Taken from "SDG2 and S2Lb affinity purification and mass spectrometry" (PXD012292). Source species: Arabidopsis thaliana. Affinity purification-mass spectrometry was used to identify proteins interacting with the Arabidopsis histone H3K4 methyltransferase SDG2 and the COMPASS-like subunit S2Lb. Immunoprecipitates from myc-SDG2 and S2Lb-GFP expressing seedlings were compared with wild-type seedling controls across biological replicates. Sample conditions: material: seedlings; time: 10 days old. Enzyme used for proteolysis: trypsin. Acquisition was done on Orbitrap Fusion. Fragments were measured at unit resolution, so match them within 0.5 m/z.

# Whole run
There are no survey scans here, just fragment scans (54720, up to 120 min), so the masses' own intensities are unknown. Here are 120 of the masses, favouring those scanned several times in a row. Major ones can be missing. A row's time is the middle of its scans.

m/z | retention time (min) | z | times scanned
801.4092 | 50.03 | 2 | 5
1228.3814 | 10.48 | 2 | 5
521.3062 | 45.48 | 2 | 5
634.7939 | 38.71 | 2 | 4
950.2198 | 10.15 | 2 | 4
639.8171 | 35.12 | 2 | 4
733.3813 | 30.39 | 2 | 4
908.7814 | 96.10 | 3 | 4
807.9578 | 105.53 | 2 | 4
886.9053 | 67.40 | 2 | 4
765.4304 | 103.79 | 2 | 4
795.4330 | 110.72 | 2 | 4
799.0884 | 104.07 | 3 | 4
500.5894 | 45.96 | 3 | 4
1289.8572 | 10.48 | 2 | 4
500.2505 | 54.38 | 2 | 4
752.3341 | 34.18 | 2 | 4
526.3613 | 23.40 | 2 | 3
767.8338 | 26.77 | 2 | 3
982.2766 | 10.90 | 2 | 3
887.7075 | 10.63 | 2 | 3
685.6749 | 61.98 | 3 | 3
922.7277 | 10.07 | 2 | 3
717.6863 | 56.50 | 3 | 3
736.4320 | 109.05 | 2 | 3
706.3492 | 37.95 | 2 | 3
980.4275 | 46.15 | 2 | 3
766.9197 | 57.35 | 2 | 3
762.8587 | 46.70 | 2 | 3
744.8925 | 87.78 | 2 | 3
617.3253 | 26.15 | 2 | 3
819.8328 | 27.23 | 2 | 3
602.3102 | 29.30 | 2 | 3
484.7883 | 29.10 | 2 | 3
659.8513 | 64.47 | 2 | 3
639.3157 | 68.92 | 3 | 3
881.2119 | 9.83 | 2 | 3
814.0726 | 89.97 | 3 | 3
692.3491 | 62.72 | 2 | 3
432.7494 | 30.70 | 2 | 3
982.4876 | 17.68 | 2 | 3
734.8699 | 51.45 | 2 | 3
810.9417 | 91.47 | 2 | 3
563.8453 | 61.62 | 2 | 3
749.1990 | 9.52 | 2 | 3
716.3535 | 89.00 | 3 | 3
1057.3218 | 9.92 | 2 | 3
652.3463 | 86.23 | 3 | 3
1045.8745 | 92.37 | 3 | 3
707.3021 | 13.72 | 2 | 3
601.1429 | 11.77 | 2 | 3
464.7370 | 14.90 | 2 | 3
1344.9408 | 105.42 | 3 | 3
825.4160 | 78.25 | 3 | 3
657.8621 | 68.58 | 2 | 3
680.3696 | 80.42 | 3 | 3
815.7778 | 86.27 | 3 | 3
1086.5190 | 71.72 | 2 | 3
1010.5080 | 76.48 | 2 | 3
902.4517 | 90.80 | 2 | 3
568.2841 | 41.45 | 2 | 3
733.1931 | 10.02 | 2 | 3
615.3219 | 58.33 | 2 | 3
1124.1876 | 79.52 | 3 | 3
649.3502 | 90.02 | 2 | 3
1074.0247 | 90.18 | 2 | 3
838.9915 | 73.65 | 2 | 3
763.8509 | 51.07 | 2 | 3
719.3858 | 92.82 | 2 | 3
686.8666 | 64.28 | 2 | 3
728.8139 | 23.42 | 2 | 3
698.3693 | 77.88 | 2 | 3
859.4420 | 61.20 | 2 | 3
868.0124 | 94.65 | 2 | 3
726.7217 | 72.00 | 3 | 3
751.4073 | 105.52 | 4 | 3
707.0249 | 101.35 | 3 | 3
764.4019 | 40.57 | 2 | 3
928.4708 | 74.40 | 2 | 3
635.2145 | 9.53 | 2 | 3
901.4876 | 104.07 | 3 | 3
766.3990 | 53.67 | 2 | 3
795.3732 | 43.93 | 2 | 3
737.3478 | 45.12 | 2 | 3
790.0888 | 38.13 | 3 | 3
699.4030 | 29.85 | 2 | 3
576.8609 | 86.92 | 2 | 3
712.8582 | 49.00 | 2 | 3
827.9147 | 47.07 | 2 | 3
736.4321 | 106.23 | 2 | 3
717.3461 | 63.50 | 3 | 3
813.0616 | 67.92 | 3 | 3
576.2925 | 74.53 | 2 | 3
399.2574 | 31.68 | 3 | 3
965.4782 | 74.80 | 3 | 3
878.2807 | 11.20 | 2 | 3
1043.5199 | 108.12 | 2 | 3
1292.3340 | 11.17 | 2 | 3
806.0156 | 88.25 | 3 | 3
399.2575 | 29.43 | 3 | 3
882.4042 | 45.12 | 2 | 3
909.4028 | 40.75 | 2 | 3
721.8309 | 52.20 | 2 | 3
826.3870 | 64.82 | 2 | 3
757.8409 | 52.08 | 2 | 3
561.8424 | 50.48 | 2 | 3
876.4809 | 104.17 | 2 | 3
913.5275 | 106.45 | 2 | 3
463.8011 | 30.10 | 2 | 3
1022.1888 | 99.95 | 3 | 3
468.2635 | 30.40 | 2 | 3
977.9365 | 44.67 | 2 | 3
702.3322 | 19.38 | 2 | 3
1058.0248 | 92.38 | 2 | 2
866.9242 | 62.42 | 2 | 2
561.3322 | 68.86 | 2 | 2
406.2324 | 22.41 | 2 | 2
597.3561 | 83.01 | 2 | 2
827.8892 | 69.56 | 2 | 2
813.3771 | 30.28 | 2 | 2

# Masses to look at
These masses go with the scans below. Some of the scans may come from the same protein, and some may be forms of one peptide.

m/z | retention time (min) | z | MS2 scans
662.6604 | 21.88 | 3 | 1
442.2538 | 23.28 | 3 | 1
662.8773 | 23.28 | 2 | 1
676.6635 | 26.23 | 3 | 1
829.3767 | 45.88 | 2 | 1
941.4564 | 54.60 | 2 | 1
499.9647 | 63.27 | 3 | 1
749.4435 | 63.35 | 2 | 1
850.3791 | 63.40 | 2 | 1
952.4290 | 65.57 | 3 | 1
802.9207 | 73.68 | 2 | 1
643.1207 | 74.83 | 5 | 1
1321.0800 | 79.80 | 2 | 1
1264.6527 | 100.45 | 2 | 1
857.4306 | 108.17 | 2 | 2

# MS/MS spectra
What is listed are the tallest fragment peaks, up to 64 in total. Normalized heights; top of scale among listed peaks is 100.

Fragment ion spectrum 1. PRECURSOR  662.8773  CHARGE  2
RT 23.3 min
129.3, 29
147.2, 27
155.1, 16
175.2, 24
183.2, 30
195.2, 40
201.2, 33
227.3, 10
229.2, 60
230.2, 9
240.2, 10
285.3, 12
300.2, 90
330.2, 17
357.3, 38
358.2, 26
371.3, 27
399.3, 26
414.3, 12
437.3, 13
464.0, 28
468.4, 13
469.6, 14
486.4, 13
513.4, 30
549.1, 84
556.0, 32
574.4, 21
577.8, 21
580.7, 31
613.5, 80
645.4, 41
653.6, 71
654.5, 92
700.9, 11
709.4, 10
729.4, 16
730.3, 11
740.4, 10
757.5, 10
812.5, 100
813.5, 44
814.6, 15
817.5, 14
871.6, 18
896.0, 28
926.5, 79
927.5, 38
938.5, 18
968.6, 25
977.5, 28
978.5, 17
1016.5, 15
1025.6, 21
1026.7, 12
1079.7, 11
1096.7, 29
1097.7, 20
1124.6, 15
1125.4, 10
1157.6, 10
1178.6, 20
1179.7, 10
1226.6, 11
Interpretation: VEAVNPTKEPLK (confidence 99%)
Fragment matches: 129.3 is y1-18, 147.2 is y1, 201.2 is a2, 229.2 is b2, 300.2 is b3, 357.3 is y3, 371.3 is a4, 399.3 is b4, 464.0 is y8(2+), 468.4 is y4-18, 486.4 is y4, 513.4 is b5 or y9(2+), 549.1 is y10(2+), 613.5 is y11(2+), 653.6 is prec-18(2+), 812.5 is y7, 813.5 is y7 iso1, 926.5 is y8, 927.5 is y8 iso1, 968.6 is b9, 1025.6 is y9, 1026.7 is y9 iso1, 1079.7 is y10-17, 1096.7 is y10, 1097.7 is y10 iso1, 1178.6 is b11, 1179.7 is b11 iso1

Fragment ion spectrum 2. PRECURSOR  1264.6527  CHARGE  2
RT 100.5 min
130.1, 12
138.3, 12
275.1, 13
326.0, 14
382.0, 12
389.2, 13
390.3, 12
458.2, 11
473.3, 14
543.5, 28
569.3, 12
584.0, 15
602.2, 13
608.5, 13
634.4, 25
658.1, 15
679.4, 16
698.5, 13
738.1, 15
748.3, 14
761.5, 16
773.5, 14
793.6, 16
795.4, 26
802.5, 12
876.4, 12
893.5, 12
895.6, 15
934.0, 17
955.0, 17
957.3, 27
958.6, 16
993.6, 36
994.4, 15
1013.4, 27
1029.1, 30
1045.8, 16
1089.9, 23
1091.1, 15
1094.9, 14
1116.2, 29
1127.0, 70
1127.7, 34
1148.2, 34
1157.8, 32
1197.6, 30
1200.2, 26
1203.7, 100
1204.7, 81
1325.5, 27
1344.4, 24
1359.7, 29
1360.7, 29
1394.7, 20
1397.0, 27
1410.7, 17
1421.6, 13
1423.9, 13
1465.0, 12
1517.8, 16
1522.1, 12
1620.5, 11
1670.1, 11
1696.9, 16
Interpretation: EM[+15.9949]PVGGAALDLVGVPLPEETFTAAK (confidence 90%)
Fragment matches: 130.1 is y1-17, 473.3 is b4, 569.3 is b6-18, 658.1 is b7, 957.3 is b10, 993.6 is y9, 994.4 is y9 iso1, 1127.0 is y23(2+), 1200.2 is y24(2+), 1203.7 is y11, 1204.7 is y11 iso1, 1325.5 is b14, 1359.7 is y13, 1360.7 is y13 iso1, 1517.8 is b16-18

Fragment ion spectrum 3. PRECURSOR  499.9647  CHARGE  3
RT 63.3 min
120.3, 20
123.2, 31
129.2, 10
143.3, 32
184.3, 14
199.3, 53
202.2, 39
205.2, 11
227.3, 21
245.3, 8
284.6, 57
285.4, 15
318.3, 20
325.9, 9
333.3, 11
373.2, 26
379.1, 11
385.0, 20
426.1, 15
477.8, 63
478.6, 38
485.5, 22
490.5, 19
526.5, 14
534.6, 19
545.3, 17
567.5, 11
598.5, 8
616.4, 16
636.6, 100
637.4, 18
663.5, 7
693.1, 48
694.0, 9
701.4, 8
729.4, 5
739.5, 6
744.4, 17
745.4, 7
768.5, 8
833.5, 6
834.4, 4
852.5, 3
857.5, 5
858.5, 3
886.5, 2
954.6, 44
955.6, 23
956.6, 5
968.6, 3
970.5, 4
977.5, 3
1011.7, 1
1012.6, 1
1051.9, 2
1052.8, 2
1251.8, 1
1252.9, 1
Interpretation: ILGFIPIKAPDSAR (confidence 99%)
Fragment matches: 120.3 is F immonium, 199.3 is a2, 227.3 is b2, 333.3 is y3, 534.6 is y10(2+), 545.3 is y5, 616.4 is y6, 636.6 is y12(2+), 693.1 is y13(2+), 744.4 is y7, 745.4 is y7 iso1, 857.5 is y8, 858.5 is y8 iso1, 954.6 is y9, 955.6 is y9 iso1

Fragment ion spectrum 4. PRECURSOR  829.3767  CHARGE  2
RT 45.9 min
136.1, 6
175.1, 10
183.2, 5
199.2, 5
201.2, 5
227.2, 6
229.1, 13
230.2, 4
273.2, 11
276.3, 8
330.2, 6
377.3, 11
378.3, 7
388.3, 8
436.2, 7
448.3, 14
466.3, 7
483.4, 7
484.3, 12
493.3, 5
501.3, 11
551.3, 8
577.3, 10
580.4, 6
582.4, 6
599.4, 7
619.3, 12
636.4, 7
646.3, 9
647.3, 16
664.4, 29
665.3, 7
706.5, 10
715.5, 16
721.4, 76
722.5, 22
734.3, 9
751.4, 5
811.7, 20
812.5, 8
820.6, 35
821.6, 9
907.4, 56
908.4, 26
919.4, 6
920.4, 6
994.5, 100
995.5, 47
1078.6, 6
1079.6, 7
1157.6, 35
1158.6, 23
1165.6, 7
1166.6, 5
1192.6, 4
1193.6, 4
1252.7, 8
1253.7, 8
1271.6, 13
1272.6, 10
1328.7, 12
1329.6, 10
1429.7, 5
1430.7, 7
Interpretation: LDTGNYSWGSEATTR (confidence 99%)
Fragment matches: 136.1 is Y immonium, 175.1 is y1, 201.2 is a2, 229.1 is b2, 276.3 is y2, 330.2 is b3, 377.3 is y3, 448.3 is y4, 484.3 is b5-17, 501.3 is b5, 577.3 is y5, 646.3 is b6-18 or y6-18, 647.3 is b6-17 or y6-17, 664.4 is y6 or b6, 706.5 is y13-18(2+), 715.5 is y13(2+), 721.4 is y7, 722.5 is y7 iso1, 734.3 is b7-17, 751.4 is b7, 820.6 is prec-18(2+), 907.4 is y8, 908.4 is y8 iso1, 919.4 is b8-18, 994.5 is y9, 995.5 is y9 iso1, 1157.6 is y10, 1158.6 is y10 iso1, 1192.6 is b11-18, 1193.6 is b11-17, 1271.6 is y11, 1272.6 is y11 iso1, 1328.7 is y12, 1329.6 is y12 iso1, 1429.7 is y13

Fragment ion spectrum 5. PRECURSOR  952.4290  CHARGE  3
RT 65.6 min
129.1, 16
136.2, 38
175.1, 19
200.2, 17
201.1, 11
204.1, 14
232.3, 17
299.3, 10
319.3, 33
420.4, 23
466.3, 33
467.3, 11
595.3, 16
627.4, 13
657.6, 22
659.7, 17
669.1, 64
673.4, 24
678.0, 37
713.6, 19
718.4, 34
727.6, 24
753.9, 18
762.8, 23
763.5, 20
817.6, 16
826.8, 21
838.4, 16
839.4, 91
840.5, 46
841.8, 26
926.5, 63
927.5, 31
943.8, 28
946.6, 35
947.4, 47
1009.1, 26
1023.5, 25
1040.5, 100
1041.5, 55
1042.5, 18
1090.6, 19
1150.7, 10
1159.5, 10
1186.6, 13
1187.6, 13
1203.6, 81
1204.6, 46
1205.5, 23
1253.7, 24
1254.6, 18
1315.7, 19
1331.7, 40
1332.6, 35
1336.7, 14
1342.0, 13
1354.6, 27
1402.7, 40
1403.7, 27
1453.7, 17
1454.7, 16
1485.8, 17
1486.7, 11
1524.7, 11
Interpretation: SKEDGGVGSDSAYTVAQYNSPFEFSGR (confidence 99%)
Fragment matches: 136.2 is Y immonium, 175.1 is y1, 232.3 is y2, 319.3 is y3, 420.4 is y7(2+), 466.3 is y4, 467.3 is y4 iso1, 595.3 is y5, 627.4 is b13(2+), 669.1 is b14-18(2+), 673.4 is b7, 678.0 is b14(2+), 718.4 is b15-18(2+), 727.6 is b15(2+), 753.9 is b16-18(2+), 762.8 is b16(2+), 826.8 is b17(2+), 839.4 is y7, 840.5 is y7 iso1, 926.5 is y8, 927.5 is y8 iso1, 946.6 is prec-18(3+), 1009.1 is b20(2+), 1023.5 is y9-17, 1040.5 is y9, 1041.5 is y9 iso1, 1090.6 is b12, 1186.6 is b23-18(2+) or y10-17, 1203.6 is y10, 1204.6 is y10 iso1, 1253.7 is b13, 1254.6 is b13 iso1, 1331.7 is y11, 1332.6 is y11 iso1, 1354.6 is b14, 1402.7 is y12, 1403.7 is y12 iso1, 1453.7 is b15, 1454.7 is b15 iso1, 1524.7 is b16

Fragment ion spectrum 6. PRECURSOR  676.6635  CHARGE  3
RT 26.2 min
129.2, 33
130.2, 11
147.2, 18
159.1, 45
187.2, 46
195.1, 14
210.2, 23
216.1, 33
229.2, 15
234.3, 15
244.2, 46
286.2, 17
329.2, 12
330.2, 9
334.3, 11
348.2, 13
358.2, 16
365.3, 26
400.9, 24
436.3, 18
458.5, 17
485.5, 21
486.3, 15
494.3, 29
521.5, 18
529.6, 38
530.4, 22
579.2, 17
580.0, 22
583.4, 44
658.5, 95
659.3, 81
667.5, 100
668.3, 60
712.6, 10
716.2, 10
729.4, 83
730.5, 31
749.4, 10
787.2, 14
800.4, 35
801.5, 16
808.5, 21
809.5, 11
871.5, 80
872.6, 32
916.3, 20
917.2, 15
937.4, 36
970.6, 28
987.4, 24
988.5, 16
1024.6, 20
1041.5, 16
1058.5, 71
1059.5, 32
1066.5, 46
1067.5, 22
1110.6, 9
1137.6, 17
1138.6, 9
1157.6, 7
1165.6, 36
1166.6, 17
Interpretation: [+42.0106]-KDGEEGEEAAVAAPEEVKK (confidence 40%)
Fragment matches: 129.2 is y1-18, 147.2 is y1, 286.2 is b2, 348.2 is y10(3+), 365.3 is y6(2+), 400.9 is y7(2+), 436.3 is y8(2+), 494.3 is b9(2+), 521.5 is y10(2+), 529.6 is b10(2+), 579.2 is b11(2+), 729.4 is y6, 730.5 is y6 iso1, 800.4 is y7, 801.5 is y7 iso1, 871.5 is y8, 872.6 is y8 iso1, 916.3 is b8, 970.6 is y9, 987.4 is b9, 988.5 is b9 iso1, 1024.6 is y10-17, 1041.5 is y10, 1058.5 is b10, 1059.5 is b10 iso1, 1157.6 is b11

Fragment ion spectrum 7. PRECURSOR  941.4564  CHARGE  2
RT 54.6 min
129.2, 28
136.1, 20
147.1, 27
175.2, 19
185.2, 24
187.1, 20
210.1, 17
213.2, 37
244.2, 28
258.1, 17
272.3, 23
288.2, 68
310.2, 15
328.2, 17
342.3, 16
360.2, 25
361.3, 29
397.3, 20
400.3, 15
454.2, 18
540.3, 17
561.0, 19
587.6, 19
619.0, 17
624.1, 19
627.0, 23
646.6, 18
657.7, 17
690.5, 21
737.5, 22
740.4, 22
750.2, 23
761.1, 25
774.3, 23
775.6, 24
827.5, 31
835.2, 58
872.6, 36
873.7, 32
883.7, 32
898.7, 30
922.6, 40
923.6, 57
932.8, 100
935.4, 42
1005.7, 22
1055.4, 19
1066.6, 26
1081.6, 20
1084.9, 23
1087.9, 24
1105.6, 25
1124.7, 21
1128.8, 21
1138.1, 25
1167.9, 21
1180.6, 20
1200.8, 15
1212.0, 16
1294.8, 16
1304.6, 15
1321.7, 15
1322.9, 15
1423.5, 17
Interpretation: IVFVTC[+57.0215]DDDDKVADIR via the M+1 peak (confidence 30%)
Fragment matches: 175.2 is y1, 185.2 is a2, 213.2 is b2, 288.2 is y2, 342.3 is b3-18, 360.2 is b3, 835.2 is y14(2+) or b7, 932.8 is prec-17(2+), 1180.6 is b10, 1304.6 is y11-17, 1321.7 is y11

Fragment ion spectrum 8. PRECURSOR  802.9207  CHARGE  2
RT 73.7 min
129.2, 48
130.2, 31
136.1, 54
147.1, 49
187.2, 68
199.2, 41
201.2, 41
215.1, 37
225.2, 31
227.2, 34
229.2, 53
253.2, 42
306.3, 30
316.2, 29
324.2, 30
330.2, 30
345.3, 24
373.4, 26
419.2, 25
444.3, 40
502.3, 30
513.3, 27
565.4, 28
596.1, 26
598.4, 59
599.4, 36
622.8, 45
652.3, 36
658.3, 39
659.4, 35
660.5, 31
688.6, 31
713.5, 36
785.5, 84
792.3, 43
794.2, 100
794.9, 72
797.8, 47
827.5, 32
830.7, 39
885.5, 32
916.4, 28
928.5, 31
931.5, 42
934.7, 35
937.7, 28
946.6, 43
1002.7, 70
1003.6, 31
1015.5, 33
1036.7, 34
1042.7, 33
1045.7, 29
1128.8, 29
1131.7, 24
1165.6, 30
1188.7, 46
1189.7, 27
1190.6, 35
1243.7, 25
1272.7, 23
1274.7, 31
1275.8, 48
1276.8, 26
Interpretation: LDTSGESSNVLELIK (confidence 90%)
Fragment matches: 147.1 is y1, 201.2 is a2, 229.2 is b2, 330.2 is b3, 373.4 is y3, 502.3 is y4, 794.2 is prec-18(2+), 1002.7 is y9, 1003.6 is y9 iso1, 1131.7 is y10, 1188.7 is y11, 1189.7 is y11 iso1, 1275.8 is y12, 1276.8 is y12 iso1

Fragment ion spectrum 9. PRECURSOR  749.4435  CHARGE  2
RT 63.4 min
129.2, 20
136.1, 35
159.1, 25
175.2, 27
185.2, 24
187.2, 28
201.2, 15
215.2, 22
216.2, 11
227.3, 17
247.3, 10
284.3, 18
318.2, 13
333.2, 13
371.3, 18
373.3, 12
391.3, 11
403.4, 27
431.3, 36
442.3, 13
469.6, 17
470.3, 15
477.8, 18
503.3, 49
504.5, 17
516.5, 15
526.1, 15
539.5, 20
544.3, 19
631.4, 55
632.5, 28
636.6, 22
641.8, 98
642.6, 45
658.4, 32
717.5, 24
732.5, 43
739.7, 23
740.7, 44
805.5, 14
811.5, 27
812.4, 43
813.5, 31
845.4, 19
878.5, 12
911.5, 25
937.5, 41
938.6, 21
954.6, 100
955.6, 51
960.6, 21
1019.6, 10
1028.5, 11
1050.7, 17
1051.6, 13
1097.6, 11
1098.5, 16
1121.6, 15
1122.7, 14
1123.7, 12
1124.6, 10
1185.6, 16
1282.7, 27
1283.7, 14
Same neutral mass as scan 3, in a different charge state and at about the same time. Recurring here: that scan's b2, y3, y9 and y12(2+).
Interpretation: ILGFIPIKAPDSAR (confidence 99%)
Fragment matches: 175.2 is y1, 227.3 is b2, 284.3 is b3, 333.2 is y3, 403.4 is a4, 431.3 is b4, 477.8 is y9(2+) or b9(2+), 516.5 is a5, 544.3 is b5, 636.6 is y12(2+), 740.7 is prec-18(2+), 954.6 is y9, 955.6 is y9 iso1, 1050.7 is b10 or y10-17

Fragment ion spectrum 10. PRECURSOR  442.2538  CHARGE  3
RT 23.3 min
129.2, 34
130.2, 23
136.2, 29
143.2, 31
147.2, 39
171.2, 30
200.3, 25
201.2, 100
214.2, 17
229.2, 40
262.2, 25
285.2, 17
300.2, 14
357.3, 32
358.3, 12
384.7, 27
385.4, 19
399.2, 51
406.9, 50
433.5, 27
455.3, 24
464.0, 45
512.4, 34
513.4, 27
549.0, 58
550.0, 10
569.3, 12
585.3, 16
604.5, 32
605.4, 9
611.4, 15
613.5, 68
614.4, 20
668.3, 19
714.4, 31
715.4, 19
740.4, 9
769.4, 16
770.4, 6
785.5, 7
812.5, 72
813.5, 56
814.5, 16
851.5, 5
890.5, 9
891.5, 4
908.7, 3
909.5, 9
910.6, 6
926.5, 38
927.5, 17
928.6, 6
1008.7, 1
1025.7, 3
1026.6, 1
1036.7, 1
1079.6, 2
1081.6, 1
Same neutral mass as scan 1, in a different charge state and at about the same time. The peaks in common include scan 1's y1, y3, y7, y8, y8(2+), y9, y10(2+) and y11(2+).
Interpretation: VEAVNPTKEPLK (confidence 99%)
Fragment matches: 129.2 is y1-18, 147.2 is y1, 200.3 is b4(2+), 201.2 is a2, 229.2 is b2, 300.2 is b3, 357.3 is y3, 399.2 is b4, 406.9 is y7(2+), 464.0 is y8(2+), 549.0 is y10(2+), 613.5 is y11(2+), 614.4 is y5, 812.5 is y7, 908.7 is y8-18, 909.5 is y8-17, 910.6 is y8-17 iso1, 926.5 is y8, 927.5 is y8 iso1, 1025.7 is y9, 1026.6 is y9 iso1, 1079.6 is y10-17

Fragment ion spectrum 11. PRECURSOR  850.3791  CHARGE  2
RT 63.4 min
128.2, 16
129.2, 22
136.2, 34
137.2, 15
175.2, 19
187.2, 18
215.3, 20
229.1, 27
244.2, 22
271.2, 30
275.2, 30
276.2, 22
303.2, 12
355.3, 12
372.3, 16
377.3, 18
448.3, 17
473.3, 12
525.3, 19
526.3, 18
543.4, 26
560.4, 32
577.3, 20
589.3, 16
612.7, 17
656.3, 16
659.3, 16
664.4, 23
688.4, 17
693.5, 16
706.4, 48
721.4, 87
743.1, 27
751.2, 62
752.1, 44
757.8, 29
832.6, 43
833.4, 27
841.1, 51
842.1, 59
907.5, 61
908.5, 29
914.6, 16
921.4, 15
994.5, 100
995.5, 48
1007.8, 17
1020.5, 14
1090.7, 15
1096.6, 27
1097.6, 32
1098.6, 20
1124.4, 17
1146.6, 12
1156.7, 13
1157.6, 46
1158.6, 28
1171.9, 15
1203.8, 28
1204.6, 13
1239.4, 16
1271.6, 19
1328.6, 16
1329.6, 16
Compared with scan 4, the neutral mass is about 42.00 Da heavier. The peaks in common include scan 4's y4, y5, y7, y8, y9, y10, y11 and y12. Shifted by that mass: that scan's b2 to 271.2, b3 to 372.3, b5 to 543.4.
Interpretation: [+42.0106]-LDTGNYSWGSEATTR (confidence 65%)
Fragment matches: 128.2 is a1, 136.2 is Y immonium, 175.2 is y1, 271.2 is b2, 372.3 is b3, 377.3 is y3, 448.3 is y4, 525.3 is b5-18, 543.4 is b5, 560.4 is y5-17, 577.3 is y5, 664.4 is y6, 688.4 is b6-18, 706.4 is b6, 721.4 is y7, 841.1 is prec-18(2+), 907.5 is y8, 908.5 is y8 iso1, 994.5 is y9, 995.5 is y9 iso1, 1157.6 is y10, 1158.6 is y10 iso1, 1271.6 is y11, 1328.6 is y12, 1329.6 is y12 iso1

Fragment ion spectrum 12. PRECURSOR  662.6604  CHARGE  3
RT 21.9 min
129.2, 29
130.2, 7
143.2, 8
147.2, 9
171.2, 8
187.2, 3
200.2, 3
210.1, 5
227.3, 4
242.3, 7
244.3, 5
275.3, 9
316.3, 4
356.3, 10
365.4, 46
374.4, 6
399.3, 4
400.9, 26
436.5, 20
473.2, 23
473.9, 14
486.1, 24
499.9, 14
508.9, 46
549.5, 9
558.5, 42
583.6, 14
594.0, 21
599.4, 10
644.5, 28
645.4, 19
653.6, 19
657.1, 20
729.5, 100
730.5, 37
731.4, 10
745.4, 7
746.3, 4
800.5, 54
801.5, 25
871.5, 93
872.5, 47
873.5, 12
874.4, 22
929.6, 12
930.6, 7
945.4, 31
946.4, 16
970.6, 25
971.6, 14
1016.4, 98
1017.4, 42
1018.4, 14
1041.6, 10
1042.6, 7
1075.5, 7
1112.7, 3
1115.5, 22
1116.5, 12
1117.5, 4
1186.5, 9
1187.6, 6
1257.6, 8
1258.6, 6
Interpretation: KDGEEGEEAAVAAPEEVKK (confidence 99%)
Fragment matches: 129.2 is y1-18, 147.2 is y1, 244.3 is b2, 275.3 is y2, 356.3 is y3-18, 365.4 is y6(2+), 374.4 is y3, 400.9 is y7(2+), 436.5 is y8(2+), 473.2 is b9(2+), 486.1 is y9(2+), 499.9 is b10-18(2+), 508.9 is b10(2+), 549.5 is b11-18(2+), 558.5 is b11(2+), 594.0 is b12(2+), 729.5 is y6, 730.5 is y6 iso1, 745.4 is b7, 746.3 is b7 iso1, 800.5 is y7, 801.5 is y7 iso1, 871.5 is y8, 872.5 is y8 iso1, 874.4 is b8, 929.6 is y18(2+), 945.4 is b9, 946.4 is b9 iso1, 970.6 is y9, 971.6 is y9 iso1, 1016.4 is b10, 1017.4 is b10 iso1, 1041.6 is y10, 1042.6 is y10 iso1, 1112.7 is y11, 1115.5 is b11, 1116.5 is b11 iso1, 1186.5 is b12, 1187.6 is b12 iso1, 1257.6 is b13, 1258.6 is b13 iso1

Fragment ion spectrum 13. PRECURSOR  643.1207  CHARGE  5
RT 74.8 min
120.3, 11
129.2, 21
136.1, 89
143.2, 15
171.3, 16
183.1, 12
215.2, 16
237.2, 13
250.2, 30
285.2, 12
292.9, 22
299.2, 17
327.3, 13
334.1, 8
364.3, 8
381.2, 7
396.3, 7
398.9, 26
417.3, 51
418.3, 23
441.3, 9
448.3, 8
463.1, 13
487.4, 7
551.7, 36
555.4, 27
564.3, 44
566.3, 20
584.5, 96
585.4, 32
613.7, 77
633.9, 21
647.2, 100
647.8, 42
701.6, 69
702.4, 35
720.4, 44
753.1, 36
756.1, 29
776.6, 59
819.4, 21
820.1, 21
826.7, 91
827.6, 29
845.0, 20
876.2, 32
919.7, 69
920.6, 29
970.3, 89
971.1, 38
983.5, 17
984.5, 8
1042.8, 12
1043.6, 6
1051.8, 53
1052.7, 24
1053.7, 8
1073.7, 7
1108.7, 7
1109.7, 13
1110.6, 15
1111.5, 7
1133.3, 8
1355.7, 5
Interpretation: unassigned

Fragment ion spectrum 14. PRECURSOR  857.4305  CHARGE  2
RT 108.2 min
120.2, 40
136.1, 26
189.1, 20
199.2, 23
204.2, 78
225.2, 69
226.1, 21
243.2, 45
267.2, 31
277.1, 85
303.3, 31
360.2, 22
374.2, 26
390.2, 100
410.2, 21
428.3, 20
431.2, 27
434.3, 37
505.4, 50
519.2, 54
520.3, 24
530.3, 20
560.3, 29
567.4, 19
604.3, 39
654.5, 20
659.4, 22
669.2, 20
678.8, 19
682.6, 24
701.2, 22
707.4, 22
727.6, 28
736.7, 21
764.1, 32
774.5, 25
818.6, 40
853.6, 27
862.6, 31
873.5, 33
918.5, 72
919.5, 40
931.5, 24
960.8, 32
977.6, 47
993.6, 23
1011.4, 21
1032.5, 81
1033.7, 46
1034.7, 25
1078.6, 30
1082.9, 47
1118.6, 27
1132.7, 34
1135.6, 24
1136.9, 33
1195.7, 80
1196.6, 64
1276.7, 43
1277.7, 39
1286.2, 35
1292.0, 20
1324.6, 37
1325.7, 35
Interpretation: [+42.0106]-SIFEYNGSAVVAMVGK (confidence 99%)
Fragment matches: 120.2 is F immonium, 136.1 is Y immonium, 204.2 is y2, 225.2 is b2-18, 243.2 is b2, 303.3 is y3, 390.2 is b3, 431.2 is y9(2+), 434.3 is y4, 505.4 is y5, 519.2 is b4, 520.3 is b4 iso1, 604.3 is y6, 736.7 is y14(2+), 774.5 is y8, 853.6 is b7, 918.5 is y10, 919.5 is y10 iso1, 1011.4 is b9, 1032.5 is y11, 1033.7 is y11 iso1, 1195.7 is y12, 1196.6 is y12 iso1, 1324.6 is y13, 1325.7 is y13 iso1

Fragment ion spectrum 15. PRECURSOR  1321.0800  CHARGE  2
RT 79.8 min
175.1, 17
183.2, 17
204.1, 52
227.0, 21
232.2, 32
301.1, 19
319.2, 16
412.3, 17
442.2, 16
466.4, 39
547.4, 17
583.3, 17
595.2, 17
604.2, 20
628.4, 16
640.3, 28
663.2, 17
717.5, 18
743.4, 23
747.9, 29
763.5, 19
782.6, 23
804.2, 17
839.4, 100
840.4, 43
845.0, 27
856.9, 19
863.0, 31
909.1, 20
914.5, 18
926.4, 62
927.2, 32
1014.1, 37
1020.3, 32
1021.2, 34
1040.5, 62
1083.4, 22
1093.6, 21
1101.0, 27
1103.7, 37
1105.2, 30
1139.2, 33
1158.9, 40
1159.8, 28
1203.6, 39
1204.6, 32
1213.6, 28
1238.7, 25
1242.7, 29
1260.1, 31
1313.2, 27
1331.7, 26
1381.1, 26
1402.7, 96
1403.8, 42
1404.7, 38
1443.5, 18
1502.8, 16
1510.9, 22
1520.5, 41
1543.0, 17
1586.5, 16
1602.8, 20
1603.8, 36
Interpretation: EDGGVGSDSAYTVAQYNSPFEFSGR via the M+1 peak (confidence 99%)
Fragment matches: 175.1 is y1, 227.0 is b2-18, 232.2 is y2, 301.1 is y3-18, 319.2 is y3, 466.4 is y4, 717.5 is b8, 839.4 is y7, 840.4 is y7 iso1, 926.4 is y8, 1020.3 is y18(2+) or b11-18, 1040.5 is y9, 1203.6 is y10, 1204.6 is y10 iso1, 1238.7 is b13, 1331.7 is y11, 1402.7 is y12, 1403.8 is y12 iso1, 1602.8 is y14

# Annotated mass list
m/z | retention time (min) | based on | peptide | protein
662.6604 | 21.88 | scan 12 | KDGEEGEEAAVAAPEEVKK | RPS8A
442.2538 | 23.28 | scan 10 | VEAVNPTKEPLK | PAP4 (or a close relative)
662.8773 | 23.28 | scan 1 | VEAVNPTKEPLK | PAP4 (or a close relative)
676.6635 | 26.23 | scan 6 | [+42.0106]-KDGEEGEEAAVAAPEEVKK (only a guess) | RPS8A, if the peptide is right
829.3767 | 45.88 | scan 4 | LDTGNYSWGSEATTR | RPS8A
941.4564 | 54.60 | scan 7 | IVFVTC[+57.0215]DDDDKVADIR via the M+1 peak (only a guess) | GWD3, if the peptide is right
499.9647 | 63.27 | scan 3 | ILGFIPIKAPDSAR | PAP4
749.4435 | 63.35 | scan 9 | ILGFIPIKAPDSAR | PAP4
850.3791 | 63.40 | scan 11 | [+42.0106]-LDTGNYSWGSEATTR (uncertain) | RPS8A, if the peptide is right
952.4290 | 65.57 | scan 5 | SKEDGGVGSDSAYTVAQYNSPFEFSGR | hypothetical protein (A0A178W6J0)
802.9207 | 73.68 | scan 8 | LDTSGESSNVLELIK | GWD3
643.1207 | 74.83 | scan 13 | unknown | -
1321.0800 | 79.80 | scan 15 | EDGGVGSDSAYTVAQYNSPFEFSGR via the M+1 peak | hypothetical protein (A0A178W6J0)
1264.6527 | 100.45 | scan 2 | EM[+15.9949]PVGGAALDLVGVPLPEETFTAAK | IMDH1
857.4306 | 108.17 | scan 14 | [+42.0106]-SIFEYNGSAVVAMVGK | PBC1 (or a close relative)

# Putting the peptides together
- Scans 1, 3, 9 and 10: 2 peptides of Probable plastid-lipid-associated protein 4, chloroplastic (PAP4, Q9LU85). These scans cover residues 106-117 and 193-206 of its 242 residues. 1 of the peptides could also come from a close relative.
- Scans 4 and 12: 2 peptides of Small ribosomal subunit protein eS8z (RPS8A, Q93VG5). These scans cover residues 61-75 and 134-152 of its 222 residues. Scans 6 and 11 may belong here too.
- Scans 5 and 15: 2 peptides of hypothetical protein (AXX17_At1g17890, A0A178W6J0). These scans cover residues 194-220 of its 232 residues.